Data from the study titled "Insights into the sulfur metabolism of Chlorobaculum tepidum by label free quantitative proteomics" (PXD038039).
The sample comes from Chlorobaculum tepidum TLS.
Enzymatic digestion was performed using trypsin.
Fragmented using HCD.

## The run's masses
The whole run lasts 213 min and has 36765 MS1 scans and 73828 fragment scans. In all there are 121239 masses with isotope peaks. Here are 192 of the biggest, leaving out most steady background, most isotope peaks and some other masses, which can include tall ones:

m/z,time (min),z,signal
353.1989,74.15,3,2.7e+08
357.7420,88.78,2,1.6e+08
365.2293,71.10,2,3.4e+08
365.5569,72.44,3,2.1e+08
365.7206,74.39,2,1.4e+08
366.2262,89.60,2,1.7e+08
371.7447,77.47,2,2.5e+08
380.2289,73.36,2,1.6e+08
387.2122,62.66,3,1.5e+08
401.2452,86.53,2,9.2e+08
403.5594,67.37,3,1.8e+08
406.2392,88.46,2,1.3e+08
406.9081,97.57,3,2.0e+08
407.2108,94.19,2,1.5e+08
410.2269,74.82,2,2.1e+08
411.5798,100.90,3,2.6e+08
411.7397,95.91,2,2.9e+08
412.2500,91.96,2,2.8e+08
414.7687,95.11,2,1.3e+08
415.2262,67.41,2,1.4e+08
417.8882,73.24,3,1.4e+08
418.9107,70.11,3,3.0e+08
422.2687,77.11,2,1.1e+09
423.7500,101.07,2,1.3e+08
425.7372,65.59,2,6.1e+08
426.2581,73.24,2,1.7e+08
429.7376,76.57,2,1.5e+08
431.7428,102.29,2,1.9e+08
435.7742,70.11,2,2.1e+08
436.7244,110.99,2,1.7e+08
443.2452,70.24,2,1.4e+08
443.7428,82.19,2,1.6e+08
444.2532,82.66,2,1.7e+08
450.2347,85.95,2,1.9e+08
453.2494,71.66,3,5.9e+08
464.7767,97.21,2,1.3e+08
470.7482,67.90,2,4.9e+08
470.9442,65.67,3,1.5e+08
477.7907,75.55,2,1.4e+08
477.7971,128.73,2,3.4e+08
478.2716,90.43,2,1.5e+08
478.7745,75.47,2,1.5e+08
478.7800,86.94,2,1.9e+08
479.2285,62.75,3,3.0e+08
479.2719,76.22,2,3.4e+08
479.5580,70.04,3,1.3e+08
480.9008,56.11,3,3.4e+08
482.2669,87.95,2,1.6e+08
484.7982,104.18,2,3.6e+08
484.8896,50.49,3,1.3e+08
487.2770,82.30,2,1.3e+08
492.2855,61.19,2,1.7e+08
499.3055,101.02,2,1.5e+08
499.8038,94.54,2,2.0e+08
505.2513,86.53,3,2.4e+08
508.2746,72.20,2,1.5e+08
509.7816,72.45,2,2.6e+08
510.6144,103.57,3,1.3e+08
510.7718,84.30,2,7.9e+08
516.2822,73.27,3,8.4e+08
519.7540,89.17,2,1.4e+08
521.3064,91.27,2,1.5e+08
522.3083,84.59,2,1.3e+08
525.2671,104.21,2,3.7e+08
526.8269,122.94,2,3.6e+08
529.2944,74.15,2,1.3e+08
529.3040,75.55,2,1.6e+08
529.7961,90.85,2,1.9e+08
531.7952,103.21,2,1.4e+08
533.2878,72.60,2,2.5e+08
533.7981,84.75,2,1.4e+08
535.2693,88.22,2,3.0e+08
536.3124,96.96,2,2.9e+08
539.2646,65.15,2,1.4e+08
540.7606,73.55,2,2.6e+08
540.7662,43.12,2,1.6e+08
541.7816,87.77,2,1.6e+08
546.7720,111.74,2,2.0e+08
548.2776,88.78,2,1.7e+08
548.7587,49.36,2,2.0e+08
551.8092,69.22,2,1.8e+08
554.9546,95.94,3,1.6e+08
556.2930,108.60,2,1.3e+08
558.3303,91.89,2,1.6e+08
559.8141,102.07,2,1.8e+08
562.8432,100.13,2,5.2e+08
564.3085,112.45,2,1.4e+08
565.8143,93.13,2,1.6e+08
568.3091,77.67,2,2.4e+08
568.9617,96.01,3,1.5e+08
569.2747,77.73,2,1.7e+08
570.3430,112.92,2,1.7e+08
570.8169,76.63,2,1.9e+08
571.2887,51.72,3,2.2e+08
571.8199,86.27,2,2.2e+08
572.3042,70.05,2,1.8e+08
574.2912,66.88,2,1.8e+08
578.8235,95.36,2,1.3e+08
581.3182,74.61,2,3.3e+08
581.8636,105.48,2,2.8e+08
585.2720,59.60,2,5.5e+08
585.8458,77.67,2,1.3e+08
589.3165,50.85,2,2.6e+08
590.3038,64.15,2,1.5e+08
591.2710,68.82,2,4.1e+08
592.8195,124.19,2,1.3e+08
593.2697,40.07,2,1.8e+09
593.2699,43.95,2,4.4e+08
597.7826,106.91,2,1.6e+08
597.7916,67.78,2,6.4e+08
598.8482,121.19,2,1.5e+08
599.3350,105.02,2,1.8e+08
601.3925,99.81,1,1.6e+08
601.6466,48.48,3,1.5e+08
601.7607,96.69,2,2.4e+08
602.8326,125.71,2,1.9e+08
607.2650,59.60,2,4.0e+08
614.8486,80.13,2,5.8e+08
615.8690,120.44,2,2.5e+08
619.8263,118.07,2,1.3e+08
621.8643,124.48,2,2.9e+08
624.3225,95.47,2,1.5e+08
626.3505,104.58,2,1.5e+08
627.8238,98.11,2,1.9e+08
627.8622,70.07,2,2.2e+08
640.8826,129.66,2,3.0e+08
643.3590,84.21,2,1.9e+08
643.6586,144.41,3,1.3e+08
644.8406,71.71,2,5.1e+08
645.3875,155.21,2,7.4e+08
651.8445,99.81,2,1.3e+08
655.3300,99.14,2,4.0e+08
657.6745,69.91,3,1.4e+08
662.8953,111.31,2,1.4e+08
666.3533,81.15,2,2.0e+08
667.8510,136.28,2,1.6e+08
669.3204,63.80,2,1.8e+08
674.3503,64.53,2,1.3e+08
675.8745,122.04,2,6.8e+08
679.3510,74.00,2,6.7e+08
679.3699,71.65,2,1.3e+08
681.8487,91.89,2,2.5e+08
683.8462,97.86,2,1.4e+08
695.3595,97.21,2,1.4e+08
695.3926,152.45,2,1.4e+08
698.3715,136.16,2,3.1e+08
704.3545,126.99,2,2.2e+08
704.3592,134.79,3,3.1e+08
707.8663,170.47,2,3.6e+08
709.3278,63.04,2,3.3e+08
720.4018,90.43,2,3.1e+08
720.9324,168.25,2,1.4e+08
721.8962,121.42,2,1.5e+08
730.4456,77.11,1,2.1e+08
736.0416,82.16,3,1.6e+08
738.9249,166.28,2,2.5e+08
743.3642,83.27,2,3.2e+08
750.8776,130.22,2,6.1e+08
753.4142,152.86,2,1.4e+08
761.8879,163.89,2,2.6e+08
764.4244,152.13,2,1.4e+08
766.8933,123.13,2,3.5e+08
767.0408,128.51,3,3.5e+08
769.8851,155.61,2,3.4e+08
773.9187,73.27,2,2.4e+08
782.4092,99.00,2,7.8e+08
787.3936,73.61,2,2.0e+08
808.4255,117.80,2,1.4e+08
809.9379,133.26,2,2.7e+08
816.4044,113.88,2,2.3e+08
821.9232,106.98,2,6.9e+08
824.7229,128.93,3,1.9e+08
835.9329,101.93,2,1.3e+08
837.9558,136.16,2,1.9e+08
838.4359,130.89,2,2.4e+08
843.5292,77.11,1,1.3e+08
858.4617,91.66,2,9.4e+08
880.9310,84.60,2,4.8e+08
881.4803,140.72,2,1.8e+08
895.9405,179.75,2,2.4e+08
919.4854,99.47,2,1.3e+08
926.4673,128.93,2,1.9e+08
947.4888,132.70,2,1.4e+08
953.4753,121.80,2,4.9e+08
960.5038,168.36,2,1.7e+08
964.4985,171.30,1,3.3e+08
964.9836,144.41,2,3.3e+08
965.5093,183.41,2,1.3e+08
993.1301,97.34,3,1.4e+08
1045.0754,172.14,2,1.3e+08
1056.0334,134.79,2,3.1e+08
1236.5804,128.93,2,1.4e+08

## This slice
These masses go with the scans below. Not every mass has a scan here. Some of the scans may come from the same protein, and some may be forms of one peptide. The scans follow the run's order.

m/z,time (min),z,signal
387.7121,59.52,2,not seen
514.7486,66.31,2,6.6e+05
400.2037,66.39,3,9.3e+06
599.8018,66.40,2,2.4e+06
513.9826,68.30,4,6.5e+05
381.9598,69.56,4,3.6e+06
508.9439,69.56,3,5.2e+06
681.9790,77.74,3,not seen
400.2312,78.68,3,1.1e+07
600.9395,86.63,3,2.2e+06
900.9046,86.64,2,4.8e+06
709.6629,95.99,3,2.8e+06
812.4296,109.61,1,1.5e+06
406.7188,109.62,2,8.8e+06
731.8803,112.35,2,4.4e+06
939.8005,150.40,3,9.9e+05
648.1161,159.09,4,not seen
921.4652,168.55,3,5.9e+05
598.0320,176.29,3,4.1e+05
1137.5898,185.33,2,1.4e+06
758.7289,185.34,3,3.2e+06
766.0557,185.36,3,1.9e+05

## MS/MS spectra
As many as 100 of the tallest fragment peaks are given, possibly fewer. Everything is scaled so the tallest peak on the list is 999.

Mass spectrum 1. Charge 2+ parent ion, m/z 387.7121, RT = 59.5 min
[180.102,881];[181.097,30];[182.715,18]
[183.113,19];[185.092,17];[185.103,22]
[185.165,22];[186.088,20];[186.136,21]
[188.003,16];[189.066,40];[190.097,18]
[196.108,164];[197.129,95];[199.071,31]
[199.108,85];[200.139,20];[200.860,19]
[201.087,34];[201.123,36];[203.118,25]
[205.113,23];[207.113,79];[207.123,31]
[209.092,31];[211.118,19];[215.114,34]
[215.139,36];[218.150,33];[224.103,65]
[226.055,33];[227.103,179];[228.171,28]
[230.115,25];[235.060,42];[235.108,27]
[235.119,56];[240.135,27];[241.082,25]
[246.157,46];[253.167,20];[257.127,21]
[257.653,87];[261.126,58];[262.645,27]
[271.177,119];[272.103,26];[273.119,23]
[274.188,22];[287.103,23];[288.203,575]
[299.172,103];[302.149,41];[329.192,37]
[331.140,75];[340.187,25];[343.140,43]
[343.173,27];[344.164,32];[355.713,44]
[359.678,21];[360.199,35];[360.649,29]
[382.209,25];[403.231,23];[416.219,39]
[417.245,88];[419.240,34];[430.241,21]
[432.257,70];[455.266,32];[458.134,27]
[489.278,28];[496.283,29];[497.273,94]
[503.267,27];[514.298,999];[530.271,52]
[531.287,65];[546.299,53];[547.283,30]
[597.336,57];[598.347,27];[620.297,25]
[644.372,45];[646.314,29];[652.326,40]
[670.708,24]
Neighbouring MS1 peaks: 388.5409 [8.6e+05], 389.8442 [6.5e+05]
Candidates, best first: no reliable match

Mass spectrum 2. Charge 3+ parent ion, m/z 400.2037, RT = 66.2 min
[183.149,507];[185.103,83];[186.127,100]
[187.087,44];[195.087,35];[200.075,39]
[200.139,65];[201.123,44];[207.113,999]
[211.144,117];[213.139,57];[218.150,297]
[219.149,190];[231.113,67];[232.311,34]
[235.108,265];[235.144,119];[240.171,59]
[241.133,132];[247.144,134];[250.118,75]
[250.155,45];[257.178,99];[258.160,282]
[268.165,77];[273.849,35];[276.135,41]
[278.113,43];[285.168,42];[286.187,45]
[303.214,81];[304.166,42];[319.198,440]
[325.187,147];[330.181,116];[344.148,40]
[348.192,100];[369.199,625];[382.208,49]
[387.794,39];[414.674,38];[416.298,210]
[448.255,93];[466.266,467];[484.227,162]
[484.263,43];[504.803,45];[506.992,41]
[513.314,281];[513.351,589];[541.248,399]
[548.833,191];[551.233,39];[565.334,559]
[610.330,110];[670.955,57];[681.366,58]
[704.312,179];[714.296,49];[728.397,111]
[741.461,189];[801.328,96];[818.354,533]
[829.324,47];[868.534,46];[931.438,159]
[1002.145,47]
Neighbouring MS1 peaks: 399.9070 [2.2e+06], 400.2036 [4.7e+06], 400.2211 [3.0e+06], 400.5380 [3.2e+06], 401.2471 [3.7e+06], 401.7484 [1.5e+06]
Candidates, best first:
  LGPINYGDGHR [secure, 99%]
Matched peaks: y3(2+) at 185.103; a3 at 240.171; b3-H2O at 250.155; b3 at 268.165; int(PIN) at 325.187; y6-NH3(2+) at 344.148; y3 at 369.199; int(GPIN) at 382.208; y4 at 484.227; y5 at 541.248; y6 at 704.312; y7-NH3 at 801.328; y7 at 818.354; y8 at 931.438

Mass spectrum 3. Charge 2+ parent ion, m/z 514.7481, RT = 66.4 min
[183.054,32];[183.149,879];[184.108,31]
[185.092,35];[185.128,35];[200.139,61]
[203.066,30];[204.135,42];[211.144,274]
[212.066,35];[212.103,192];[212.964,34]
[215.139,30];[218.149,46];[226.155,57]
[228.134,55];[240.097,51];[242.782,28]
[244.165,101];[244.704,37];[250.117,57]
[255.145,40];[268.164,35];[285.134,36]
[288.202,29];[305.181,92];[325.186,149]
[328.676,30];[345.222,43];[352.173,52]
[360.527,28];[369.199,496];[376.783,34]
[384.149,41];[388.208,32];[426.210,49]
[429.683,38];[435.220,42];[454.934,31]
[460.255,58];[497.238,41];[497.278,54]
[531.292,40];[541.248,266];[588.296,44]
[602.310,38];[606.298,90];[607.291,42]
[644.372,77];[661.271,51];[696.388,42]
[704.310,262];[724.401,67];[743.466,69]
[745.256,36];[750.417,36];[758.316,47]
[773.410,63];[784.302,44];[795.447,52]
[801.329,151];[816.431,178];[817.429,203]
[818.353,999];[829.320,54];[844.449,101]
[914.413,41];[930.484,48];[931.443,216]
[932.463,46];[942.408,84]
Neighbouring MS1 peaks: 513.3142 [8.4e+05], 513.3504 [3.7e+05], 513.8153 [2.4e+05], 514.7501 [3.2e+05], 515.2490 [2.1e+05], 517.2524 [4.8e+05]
Relative to scan 2, the neutral mass is about 170.11 Da lighter. Recurring here: that scan's y3, y5, y6, y7 and y8.
Candidates, best first:
  PINYGDGHR [secure, 99%]
Matched peaks: a2 at 183.149; int(IN-CO) at 200.139; b2 at 211.144; int(IN) at 228.134; b3 at 325.186; y3-NH3 at 352.173; y3 at 369.199; y5 at 541.248; y6 at 704.310; y7-NH3 at 801.329; y7 at 818.353; y8-NH3 at 914.413; y8 at 931.443

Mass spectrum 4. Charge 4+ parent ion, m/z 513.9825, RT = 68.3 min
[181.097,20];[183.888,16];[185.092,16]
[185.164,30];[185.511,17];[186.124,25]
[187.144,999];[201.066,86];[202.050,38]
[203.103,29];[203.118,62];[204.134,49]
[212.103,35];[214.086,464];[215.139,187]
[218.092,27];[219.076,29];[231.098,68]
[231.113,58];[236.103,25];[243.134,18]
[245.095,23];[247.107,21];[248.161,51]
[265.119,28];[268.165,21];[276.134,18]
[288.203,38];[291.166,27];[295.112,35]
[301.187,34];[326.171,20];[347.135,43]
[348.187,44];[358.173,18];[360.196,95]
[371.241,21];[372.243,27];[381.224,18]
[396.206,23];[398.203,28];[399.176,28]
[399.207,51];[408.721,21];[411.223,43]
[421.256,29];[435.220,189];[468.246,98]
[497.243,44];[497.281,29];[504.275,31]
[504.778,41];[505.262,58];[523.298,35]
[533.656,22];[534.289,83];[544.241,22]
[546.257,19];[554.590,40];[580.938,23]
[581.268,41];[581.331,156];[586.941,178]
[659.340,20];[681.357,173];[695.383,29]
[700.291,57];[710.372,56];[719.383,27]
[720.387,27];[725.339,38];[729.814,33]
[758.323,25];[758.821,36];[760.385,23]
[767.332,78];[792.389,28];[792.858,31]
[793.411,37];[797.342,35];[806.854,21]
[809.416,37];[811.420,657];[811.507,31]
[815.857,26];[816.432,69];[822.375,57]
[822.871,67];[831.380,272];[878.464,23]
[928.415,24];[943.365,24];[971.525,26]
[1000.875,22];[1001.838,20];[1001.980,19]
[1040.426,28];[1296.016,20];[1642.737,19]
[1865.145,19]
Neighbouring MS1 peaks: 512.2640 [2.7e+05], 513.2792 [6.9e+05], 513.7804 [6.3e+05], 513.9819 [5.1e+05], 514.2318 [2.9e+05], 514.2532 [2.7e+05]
Candidates, best first:
  FM[Oxidation]PPDRDTDQDDRFPGK [probable, 90%]
Matched peaks: y2-H2O at 186.124; y2 at 204.134; b2-CH4SO at 231.113; b2 at 295.112; y3 at 301.187; y6(2+) at 360.196; y14(3+) at 554.590; y10-NH3(2+) at 581.268; y15(3+) at 586.941; y6 at 719.383; y12(2+) at 725.339; y14-H2O(2+) at 822.375; y14-NH3(2+) at 822.871; y14(2+) at 831.380
Probably mixed in: TITEIGYTK, 2+, precursor 513.28. Ions: b2 at 215.139; y2 at 248.161; y3 at 411.223; y4 at 468.246; y5 at 581.331; y6 at 710.372; y7 at 811.420

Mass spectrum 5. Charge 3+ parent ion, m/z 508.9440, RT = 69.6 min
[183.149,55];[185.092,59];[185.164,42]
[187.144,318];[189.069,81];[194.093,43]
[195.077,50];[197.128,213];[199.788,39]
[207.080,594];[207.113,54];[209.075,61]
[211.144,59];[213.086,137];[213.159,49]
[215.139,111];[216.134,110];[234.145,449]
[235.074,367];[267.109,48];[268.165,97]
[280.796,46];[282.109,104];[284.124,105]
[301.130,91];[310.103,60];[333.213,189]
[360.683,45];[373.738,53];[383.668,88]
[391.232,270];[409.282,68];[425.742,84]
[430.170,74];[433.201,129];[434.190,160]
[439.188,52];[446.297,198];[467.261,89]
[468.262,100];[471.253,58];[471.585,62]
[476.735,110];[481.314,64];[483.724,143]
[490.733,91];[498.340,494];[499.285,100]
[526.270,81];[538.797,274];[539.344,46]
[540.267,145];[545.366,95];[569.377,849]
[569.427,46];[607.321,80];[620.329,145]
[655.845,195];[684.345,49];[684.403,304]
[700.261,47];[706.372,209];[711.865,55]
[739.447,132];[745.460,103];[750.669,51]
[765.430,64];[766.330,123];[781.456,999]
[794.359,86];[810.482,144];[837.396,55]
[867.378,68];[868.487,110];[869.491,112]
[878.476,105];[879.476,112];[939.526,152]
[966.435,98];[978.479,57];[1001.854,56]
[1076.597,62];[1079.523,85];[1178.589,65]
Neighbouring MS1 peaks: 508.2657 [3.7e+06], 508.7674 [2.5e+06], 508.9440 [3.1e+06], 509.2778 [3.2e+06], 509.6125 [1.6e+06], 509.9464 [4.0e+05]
Candidates, best first:
  LTAYHEAGHVIVSK [secure, 99%]
Matched peaks: a2 at 187.144; b2-H2O at 197.128; b2 at 215.139; y2-H2O at 216.134; y2 at 234.145; b3-H2O at 268.165; y3 at 333.213; int(YHE) at 430.170; y4 at 446.297; y13(3+) at 471.253; y13(3+) 13C at 471.585; b9(2+) at 490.733; y10(2+) at 538.797; b10(2+) at 540.267; y5 at 545.366; y11(2+) at 620.329; y12(2+) at 655.845; y13(2+) at 706.372; y7 at 739.447; y8 at 810.482; y9 at 939.526; b10 at 1079.523
Probably mixed in: M[Oxidation]SPDAPIIR, 2+, precursor 508.27. Ions: b2 at 235.074; y4 at 498.340; y5 at 569.377; y6 at 684.403; y7 at 781.456; y8 at 868.487

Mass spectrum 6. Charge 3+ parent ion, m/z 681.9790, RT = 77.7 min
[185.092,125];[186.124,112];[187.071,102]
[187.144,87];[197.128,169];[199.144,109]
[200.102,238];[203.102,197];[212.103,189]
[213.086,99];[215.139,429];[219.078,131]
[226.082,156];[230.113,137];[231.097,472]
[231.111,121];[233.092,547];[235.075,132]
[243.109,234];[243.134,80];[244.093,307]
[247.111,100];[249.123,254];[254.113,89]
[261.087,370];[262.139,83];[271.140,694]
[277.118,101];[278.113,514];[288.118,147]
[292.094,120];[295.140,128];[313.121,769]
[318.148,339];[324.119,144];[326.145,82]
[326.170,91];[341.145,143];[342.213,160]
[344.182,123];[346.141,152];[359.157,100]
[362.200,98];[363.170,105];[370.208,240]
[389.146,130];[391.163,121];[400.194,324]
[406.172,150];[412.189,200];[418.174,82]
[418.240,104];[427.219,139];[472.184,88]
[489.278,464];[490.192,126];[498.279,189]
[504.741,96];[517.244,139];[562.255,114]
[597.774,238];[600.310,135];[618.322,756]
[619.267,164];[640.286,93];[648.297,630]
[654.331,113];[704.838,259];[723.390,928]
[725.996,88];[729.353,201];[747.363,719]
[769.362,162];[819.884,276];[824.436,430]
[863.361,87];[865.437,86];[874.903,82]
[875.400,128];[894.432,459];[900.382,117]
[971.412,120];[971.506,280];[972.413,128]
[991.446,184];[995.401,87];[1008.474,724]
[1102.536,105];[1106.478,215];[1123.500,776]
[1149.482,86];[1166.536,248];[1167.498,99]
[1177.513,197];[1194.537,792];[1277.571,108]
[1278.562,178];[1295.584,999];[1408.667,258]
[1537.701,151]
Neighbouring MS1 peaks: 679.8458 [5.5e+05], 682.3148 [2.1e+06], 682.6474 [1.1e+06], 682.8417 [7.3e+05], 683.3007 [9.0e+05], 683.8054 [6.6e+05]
Candidates, best first:
  YNQTEITADNFEEARDK [secure, 99%]
Matched peaks: int(AD) at 187.071; int(IT-CO) at 187.144; int(IT-H2O) at 197.128; int(TE-CO) at 203.102; int(QT-H2O) at 212.103; int(TE-H2O) at 213.086; int(IT) at 215.139; int(QT) at 230.113; int(TE) at 231.097; int(NQ) at 243.109; int(EI) at 243.134; int(FE-CO) at 249.123; b2-NH3 at 261.087; y2 at 262.139; int(FE) at 277.118; b2 at 278.113; int(TAD) at 288.118; int(TEI-H2O) at 326.170; int(QTE-H2O) at 341.145; int(TEI) at 344.182; int(QTE) at 359.157; b3-NH3 at 389.146; int(NFE) at 391.163; b3 at 406.172; y3 at 418.240; y4 at 489.278; b4-NH3 at 490.192; y8(2+) at 504.741; y9(2+) at 562.255; y10(2+) at 597.774; y5-H2O at 600.310; y5 at 618.322; y11(2+) at 648.297; y12(2+) at 704.838; y6-H2O at 729.353; y6 at 747.363; y13(2+) at 769.362; y14(2+) at 819.884; y15-H2O(2+) at 874.903; y15-NH3(2+) at 875.400; y7 at 894.432; y8-NH3 at 991.446; y8 at 1008.474; y9-NH3 at 1106.478; y9 at 1123.500; y10-NH3 at 1177.513; y10 at 1194.537; y11-H2O at 1277.571; y11-NH3 at 1278.562; y11 at 1295.584; y12 at 1408.667; y13 at 1537.701

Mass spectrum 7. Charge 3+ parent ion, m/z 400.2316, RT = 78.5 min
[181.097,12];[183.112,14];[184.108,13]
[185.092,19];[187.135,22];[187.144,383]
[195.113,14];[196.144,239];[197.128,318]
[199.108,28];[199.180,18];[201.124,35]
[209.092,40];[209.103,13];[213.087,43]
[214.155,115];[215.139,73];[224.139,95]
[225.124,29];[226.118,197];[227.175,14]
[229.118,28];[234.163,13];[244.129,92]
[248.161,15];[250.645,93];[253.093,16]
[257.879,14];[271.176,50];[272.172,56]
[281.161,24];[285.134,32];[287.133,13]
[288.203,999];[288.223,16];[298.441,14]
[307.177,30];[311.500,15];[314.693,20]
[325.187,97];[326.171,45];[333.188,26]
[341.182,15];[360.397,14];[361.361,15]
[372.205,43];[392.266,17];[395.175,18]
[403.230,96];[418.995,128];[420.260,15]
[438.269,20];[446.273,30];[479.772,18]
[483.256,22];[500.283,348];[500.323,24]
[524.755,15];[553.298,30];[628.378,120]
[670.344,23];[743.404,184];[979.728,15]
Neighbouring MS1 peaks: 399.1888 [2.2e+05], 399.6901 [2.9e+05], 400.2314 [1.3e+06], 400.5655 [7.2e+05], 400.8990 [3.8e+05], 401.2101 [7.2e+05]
Candidates, best first:
  QITIDKPDIR [secure, 99%]
Matched peaks: int(PD-CO) at 185.092; int(IT-CO) at 187.144; int(IT-H2O) at 197.128; int(ID-CO) at 201.124; int(PD) at 213.087; a2 at 214.155; int(IT) at 215.139; b2-H2O at 224.139; b2-NH3 at 225.124; int(ID) at 229.118; int(DK) at 244.129; y4(2+) at 250.645; y2-NH3 at 271.176; y2 at 288.203; y5(2+) at 314.693; b3-H2O at 325.187; b3-NH3 at 326.171; int(DKP) at 341.182; y6(2+) at 372.205; y3 at 403.230; b4-H2O at 438.269; y4-NH3 at 483.256; y4 at 500.283; b5-H2O at 553.298; y5 at 628.378; y6 at 743.404

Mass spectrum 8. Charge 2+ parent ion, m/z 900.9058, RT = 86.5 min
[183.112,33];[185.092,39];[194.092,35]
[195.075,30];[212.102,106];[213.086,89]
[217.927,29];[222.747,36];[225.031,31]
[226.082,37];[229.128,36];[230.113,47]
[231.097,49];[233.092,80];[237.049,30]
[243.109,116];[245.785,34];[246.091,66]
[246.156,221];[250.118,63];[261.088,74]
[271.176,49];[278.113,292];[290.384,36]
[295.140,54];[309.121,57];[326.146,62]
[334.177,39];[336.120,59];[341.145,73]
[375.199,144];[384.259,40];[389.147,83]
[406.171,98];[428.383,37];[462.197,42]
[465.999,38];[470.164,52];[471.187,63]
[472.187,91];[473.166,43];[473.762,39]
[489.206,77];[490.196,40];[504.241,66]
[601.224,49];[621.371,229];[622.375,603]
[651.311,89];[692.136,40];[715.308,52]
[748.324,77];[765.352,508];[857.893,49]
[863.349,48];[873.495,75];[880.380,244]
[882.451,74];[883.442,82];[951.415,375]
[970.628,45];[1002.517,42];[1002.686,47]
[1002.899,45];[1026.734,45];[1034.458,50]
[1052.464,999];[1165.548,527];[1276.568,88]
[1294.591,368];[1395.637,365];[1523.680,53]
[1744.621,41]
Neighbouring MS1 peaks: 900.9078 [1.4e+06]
Compared with scan 6, this peptide measures about 243.12 Da lighter. Recurring here: that scan's b2 and b3. Moved by the same mass: that scan's y4 to 246.156 (y2 here), y5 to 375.199 (y3 here), y6 to 504.241 (y4 here), y7 to 651.311 (y5 here), y8 to 765.352 (y6 here).
Candidates, best first:
  YNQTEITADNFEEAR [secure, 99%]
Matched peaks: int(QT-H2O) at 212.102; int(TE-H2O) at 213.086; y2-NH3 at 229.128; int(QT) at 230.113; int(TE) at 231.097; int(NQ) at 243.109; y2 at 246.156; a2 at 250.118; b2-NH3 at 261.088; b2 at 278.113; y3 at 375.199; b3-NH3 at 389.147; b3 at 406.171; b4-H2O at 489.206; b4-NH3 at 490.196; y4 at 504.241; y5 at 651.311; y6-NH3 at 748.324; y6 at 765.352; y7-NH3 at 863.349; y7 at 880.380; y8 at 951.415; y9-H2O at 1034.458; y9 at 1052.464; y10 at 1165.548; y11-H2O at 1276.568; y11 at 1294.591; y12 at 1395.637

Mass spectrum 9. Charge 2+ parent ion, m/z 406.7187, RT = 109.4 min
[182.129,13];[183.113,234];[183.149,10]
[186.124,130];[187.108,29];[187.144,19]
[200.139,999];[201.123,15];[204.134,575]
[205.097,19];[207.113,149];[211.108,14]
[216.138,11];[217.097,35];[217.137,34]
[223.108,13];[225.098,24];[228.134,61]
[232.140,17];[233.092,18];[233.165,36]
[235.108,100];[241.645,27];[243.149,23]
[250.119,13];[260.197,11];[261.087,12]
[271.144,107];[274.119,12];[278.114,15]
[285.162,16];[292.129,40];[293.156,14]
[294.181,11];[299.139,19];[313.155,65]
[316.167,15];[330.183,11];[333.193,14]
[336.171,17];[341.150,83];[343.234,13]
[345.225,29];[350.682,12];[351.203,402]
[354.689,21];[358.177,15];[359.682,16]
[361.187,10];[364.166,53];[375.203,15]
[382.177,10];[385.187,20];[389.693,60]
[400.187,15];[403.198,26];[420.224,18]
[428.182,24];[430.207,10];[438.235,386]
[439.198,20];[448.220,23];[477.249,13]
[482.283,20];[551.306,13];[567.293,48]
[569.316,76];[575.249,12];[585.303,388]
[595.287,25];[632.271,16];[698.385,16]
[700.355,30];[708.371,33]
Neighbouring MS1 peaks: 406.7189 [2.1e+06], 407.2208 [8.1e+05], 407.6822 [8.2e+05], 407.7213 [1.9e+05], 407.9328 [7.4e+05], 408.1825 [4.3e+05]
Candidates, best first:
  NIFSFGK [secure, 99%]
Matched peaks: y2-H2O at 186.124; y2-NH3 at 187.108; a2 at 200.139; y2 at 204.134; int(FG) at 205.097; int(FS-CO) at 207.113; b2-NH3 at 211.108; int(FS-H2O) at 217.097; b2 at 228.134; int(FS) at 235.108; int(SFG-H2O) at 274.119; int(SFG) at 292.129; y5(2+) at 293.156; y3-H2O at 333.193; y3 at 351.203; b3-NH3 at 358.177; int(FSF-H2O) at 364.166; b3 at 375.203; int(FSF) at 382.177; y4-H2O at 420.224; y4 at 438.235; int(FSFG) at 439.198; y5-H2O at 567.293; y5 at 585.303; y6 at 698.385

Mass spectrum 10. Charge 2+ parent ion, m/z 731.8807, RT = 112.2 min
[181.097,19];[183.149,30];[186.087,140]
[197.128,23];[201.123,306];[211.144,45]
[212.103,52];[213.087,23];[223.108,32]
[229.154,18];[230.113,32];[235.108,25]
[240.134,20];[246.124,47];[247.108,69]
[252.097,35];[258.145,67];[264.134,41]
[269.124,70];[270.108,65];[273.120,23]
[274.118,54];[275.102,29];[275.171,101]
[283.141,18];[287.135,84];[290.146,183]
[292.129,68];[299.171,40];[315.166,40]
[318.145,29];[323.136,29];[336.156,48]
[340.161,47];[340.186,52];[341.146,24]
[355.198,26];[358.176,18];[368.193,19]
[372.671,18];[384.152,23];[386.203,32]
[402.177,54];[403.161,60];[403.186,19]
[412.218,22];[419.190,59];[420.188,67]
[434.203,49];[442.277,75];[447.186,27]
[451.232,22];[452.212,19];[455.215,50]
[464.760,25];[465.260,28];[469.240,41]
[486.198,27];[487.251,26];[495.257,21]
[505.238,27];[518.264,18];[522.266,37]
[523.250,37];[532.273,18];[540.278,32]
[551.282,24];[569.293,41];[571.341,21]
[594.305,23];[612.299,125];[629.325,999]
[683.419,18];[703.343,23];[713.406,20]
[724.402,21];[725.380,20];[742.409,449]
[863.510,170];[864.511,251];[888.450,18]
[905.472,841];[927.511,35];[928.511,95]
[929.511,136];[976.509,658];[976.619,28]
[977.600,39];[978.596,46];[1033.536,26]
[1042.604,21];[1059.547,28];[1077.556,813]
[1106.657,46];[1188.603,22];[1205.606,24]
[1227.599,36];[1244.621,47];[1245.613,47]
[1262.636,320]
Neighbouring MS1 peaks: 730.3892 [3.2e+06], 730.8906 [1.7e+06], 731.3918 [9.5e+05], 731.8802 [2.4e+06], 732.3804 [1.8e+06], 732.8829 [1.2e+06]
Candidates, best first:
  SLGQTAYLPLEDR [secure, 99%]
Matched peaks: int(LP-CO) at 183.149; int(GQ) at 186.087; b2 at 201.123; int(LP) at 211.144; int(QT-H2O) at 212.103; int(QT) at 230.113; int(AY) at 235.108; b3-H2O at 240.134; b3 at 258.145; int(GQT-H2O) at 269.124; y2-NH3 at 273.120; int(GQT) at 287.135; y2 at 290.146; int(LGQ) at 299.171; int(TAY-H2O) at 318.145; int(TAY) at 336.156; int(PLE) at 340.186; b4-H2O at 368.193; b4 at 386.203; y3 at 419.190; int(PLED) at 455.215; b5-H2O at 469.240; b5 at 487.251; y4 at 532.273; b6-H2O at 540.278; y10-H2O(2+) at 594.305; y5-NH3 at 612.299; y5 at 629.325; b7-H2O at 703.343; y6-H2O at 724.402; y6-NH3 at 725.380; y6 at 742.409; y7-NH3 at 888.450; y7 at 905.472; y8 at 976.509; y9-H2O at 1059.547; y9 at 1077.556; y10 at 1205.606; y11-H2O at 1244.621; y11-NH3 at 1245.613; y11 at 1262.636
Probably mixed in: QYQLPM[Oxidation]LQPVAR, 2+, precursor 730.39. Ions: b2 at 292.129; b3 at 420.188; y4 at 442.277; y6 at 683.419; y8 at 927.511

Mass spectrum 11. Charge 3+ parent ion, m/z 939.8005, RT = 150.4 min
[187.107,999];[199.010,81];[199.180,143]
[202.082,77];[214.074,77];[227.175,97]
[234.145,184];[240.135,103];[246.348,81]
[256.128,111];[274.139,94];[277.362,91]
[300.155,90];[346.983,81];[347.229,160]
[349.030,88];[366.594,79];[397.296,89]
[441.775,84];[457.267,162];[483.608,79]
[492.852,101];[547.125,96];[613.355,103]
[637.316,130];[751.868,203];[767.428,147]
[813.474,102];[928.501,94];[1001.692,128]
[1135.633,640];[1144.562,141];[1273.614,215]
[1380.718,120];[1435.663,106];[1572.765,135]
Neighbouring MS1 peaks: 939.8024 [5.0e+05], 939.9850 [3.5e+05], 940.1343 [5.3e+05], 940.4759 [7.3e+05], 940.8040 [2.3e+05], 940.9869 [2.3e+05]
Candidates, best first:
  LIEKESLDSEEIDAIVSSETAVANSPA [probable, 90%]
Matched peaks: y2 at 187.107; a2 at 199.180; int(NS) at 202.082; b2 at 227.175; b4-NH3(2+) at 234.145; y3-H2O at 256.128; y3 at 274.139; int(IDA) at 300.155; b5 at 613.355; b11(2+) at 637.316; b7 at 813.474; b8 at 928.501; b10 at 1144.562; b11 at 1273.614; b14 at 1572.765

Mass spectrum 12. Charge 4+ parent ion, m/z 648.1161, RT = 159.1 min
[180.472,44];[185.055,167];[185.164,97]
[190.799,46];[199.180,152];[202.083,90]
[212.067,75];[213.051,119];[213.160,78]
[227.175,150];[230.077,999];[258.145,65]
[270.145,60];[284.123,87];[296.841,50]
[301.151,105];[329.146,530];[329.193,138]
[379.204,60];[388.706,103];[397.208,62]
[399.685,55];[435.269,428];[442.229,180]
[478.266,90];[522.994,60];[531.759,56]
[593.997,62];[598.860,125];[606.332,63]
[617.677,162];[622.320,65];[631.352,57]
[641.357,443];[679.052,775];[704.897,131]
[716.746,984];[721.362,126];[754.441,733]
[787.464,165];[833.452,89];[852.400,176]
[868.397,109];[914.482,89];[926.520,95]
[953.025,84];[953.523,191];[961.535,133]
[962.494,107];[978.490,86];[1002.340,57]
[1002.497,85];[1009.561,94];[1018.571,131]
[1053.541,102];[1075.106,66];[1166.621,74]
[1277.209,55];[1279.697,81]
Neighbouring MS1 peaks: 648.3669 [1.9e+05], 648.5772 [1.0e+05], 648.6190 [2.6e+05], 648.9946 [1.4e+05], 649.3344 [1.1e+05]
Candidates, best first:
  DNVILIAATNRPDVLDSALLRPGR [probable, 90%]
Matched peaks: int(VI-CO) at 185.164; int(IL-CO) at 199.180; a2 at 202.083; b2-H2O at 212.067; b2-NH3 at 213.051; int(VI) at 213.160; int(IL) at 227.175; b2 at 230.077; a3 at 301.151; b3 at 329.146; y3 at 329.193; y8(2+) at 435.269; b4 at 442.229; y16(3+) at 593.997; y11(2+) at 598.860; y17(3+) at 617.677; b12-NH3(2+) at 631.352; y18(3+) at 641.357; y19(3+) at 679.052; y13(2+) at 704.897; y20(3+) at 716.746; y21(3+) at 754.441; y22(3+) at 787.464; y18-NH3(2+) at 953.025; y18(2+) at 961.535; y19-NH3(2+) at 1009.561

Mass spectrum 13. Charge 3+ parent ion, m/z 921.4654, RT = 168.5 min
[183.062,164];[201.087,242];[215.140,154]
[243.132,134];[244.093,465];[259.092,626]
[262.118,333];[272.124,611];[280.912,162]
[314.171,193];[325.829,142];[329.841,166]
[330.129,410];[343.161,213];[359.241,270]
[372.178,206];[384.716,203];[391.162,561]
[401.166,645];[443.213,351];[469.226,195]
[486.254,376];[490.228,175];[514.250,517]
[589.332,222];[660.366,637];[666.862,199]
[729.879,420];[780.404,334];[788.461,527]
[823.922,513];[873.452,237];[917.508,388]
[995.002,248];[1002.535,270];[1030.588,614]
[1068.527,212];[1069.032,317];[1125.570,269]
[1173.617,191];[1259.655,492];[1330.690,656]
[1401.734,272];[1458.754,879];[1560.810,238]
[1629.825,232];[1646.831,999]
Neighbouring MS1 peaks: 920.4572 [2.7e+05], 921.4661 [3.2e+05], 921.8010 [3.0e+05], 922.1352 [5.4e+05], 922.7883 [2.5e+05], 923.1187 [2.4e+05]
Candidates, best first:
  AAEELIFNEVSTGAANDIEKATEIAR [secure, 99%]
Matched peaks: int(AE) at 201.087; int(EL-CO) at 215.140; int(EL) at 243.132; int(NE) at 244.093; int(EE) at 259.092; int(FN) at 262.118; b3 at 272.124; int(EIA) at 314.171; int(AEE) at 330.129; int(NEV) at 343.161; y3 at 359.241; int(EEL) at 372.178; int(FNE) at 391.162; b4 at 401.166; int(AEEL) at 443.213; a5 at 486.254; int(FNEV) at 490.228; b5 at 514.250; y5 at 589.332; y6 at 660.366; y14(2+) at 729.879; y15(2+) at 780.404; y7 at 788.461; y16(2+) at 823.922; y17(2+) at 873.452; y8 at 917.508; y19(2+) at 995.002; y9 at 1030.588; y20(2+) at 1068.527; y20(2+) 13C at 1069.032; y11 at 1259.655; y12 at 1330.690; y13 at 1401.734; y14 at 1458.754; y16-NH3 at 1629.825; y16 at 1646.831

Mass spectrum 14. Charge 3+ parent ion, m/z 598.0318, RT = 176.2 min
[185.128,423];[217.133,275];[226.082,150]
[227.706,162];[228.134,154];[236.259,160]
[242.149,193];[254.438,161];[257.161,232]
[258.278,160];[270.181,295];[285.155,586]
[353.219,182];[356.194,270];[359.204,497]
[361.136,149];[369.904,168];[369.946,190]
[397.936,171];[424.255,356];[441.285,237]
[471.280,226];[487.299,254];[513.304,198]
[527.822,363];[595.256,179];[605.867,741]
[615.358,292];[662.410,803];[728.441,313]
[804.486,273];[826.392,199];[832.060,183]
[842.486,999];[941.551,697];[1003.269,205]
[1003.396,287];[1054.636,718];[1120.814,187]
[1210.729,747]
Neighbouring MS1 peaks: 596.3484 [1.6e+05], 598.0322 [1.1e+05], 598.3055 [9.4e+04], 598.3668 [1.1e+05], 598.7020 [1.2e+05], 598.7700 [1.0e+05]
Candidates, best first:
  ALGNILGVLVNLQKPSR [secure, 99%]
Matched peaks: b2 at 185.128; int(NI) at 228.134; b3 at 242.149; int(QK) at 257.161; int(LGV) at 270.181; int(LGN) at 285.155; b4 at 356.194; y3 at 359.204; y8(2+) at 471.280; y4 at 487.299; y9(2+) at 527.822; y11(2+) at 605.867; y5 at 615.358; y12(2+) at 662.410; y6 at 728.441; y15(2+) at 804.486; y7 at 842.486; y8 at 941.551; y9 at 1054.636; y11 at 1210.729

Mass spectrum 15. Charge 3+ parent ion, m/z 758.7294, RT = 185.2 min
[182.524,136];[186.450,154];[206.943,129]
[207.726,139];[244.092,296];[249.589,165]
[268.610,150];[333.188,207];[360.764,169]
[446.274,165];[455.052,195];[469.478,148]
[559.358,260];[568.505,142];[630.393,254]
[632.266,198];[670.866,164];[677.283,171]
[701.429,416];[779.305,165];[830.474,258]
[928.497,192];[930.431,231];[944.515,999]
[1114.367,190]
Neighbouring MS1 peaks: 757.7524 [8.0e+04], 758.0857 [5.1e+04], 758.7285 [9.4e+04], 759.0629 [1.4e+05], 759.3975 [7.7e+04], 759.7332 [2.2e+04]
Candidates, best first:
  STPGFSGADLANLVNEAALLASR [probable, 90%]
Matched peaks: int(NE) at 244.092; y3 at 333.188; y4 at 446.274; y5 at 559.358; y6 at 630.393; y7 at 701.429; y8 at 830.474; y9 at 944.515

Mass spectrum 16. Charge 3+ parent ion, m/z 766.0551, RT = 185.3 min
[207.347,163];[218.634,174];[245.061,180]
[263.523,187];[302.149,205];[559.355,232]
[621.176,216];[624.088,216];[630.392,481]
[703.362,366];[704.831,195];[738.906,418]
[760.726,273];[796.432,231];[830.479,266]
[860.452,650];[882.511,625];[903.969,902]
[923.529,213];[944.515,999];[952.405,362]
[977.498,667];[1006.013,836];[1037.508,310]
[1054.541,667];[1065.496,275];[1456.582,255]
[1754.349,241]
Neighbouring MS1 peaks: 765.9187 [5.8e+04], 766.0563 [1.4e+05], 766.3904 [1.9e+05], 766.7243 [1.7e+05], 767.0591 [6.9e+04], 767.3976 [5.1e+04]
Candidates, best first:
  STPGFSGADLANLVNEAALLASR, carrying a sodium ion in place of a proton (+21.982 Da) at an undetermined site [uncertain, 40%]
Matched peaks: int(PGF) at 302.149; y5 at 559.355; y6 at 630.392; y21(3+) at 703.362; y8 at 830.479; y17(2+) at 860.452; y18(2+) at 903.969; y9 at 944.515; y19(2+) at 977.498; y20(2+) at 1006.013; y21(2+) at 1054.541

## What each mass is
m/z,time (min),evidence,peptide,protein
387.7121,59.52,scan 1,unlabelled,-
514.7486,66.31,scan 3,PINYGDGHR,ftsH-2
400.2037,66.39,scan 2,LGPINYGDGHR,ftsH-2
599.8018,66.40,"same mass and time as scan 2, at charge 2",LGPINYGDGHR,ftsH-2
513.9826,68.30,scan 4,FM[Oxidation]PPDRDTDQDDRFPGK,ftsH-2
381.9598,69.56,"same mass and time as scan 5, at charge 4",LTAYHEAGHVIVSK,ftsH-2
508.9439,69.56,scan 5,LTAYHEAGHVIVSK,ftsH-2
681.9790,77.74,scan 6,YNQTEITADNFEEARDK,ftsH-2
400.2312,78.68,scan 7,QITIDKPDIR,ftsH-2
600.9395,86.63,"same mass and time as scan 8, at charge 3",YNQTEITADNFEEAR,ftsH-2
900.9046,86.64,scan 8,YNQTEITADNFEEAR,ftsH-2
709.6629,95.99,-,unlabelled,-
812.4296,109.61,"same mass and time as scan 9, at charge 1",NIFSFGK,ftsH-2
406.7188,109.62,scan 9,NIFSFGK,ftsH-2
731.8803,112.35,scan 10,SLGQTAYLPLEDR,ftsH-2
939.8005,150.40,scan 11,LIEKESLDSEEIDAIVSSETAVANSPA,ftsH-2
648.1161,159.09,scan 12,DNVILIAATNRPDVLDSALLRPGR,ftsH-2
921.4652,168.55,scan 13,AAEELIFNEVSTGAANDIEKATEIAR,ftsH-2
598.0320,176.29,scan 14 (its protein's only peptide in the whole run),ALGNILGVLVNLQKPSR,cfa2 (rests on one peptide)
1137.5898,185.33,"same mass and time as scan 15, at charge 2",STPGFSGADLANLVNEAALLASR,ftsH-2
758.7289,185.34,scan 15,STPGFSGADLANLVNEAALLASR,ftsH-2
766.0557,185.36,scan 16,STPGFSGADLANLVNEAALLASR + a sodium ion in place of a proton (+21.982 Da) (site open) (only a guess),"ftsH-2, if the peptide is right"

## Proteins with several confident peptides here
- Scans 2, 3, 4, 5, 6, 7, 8, 9, 10, 11, 12, 13 and 15: 13 peptides of ATP-dependent zinc metalloprotease FtsH (ftsH-2, Q8KFM5). These scans cover residues 19-35, 187-193, 346-369, 373-382, 409-448, 467-480, 499-511, 531-556, 568-578 and 633-659 of its 659 residues. Scan 16 may belong here too.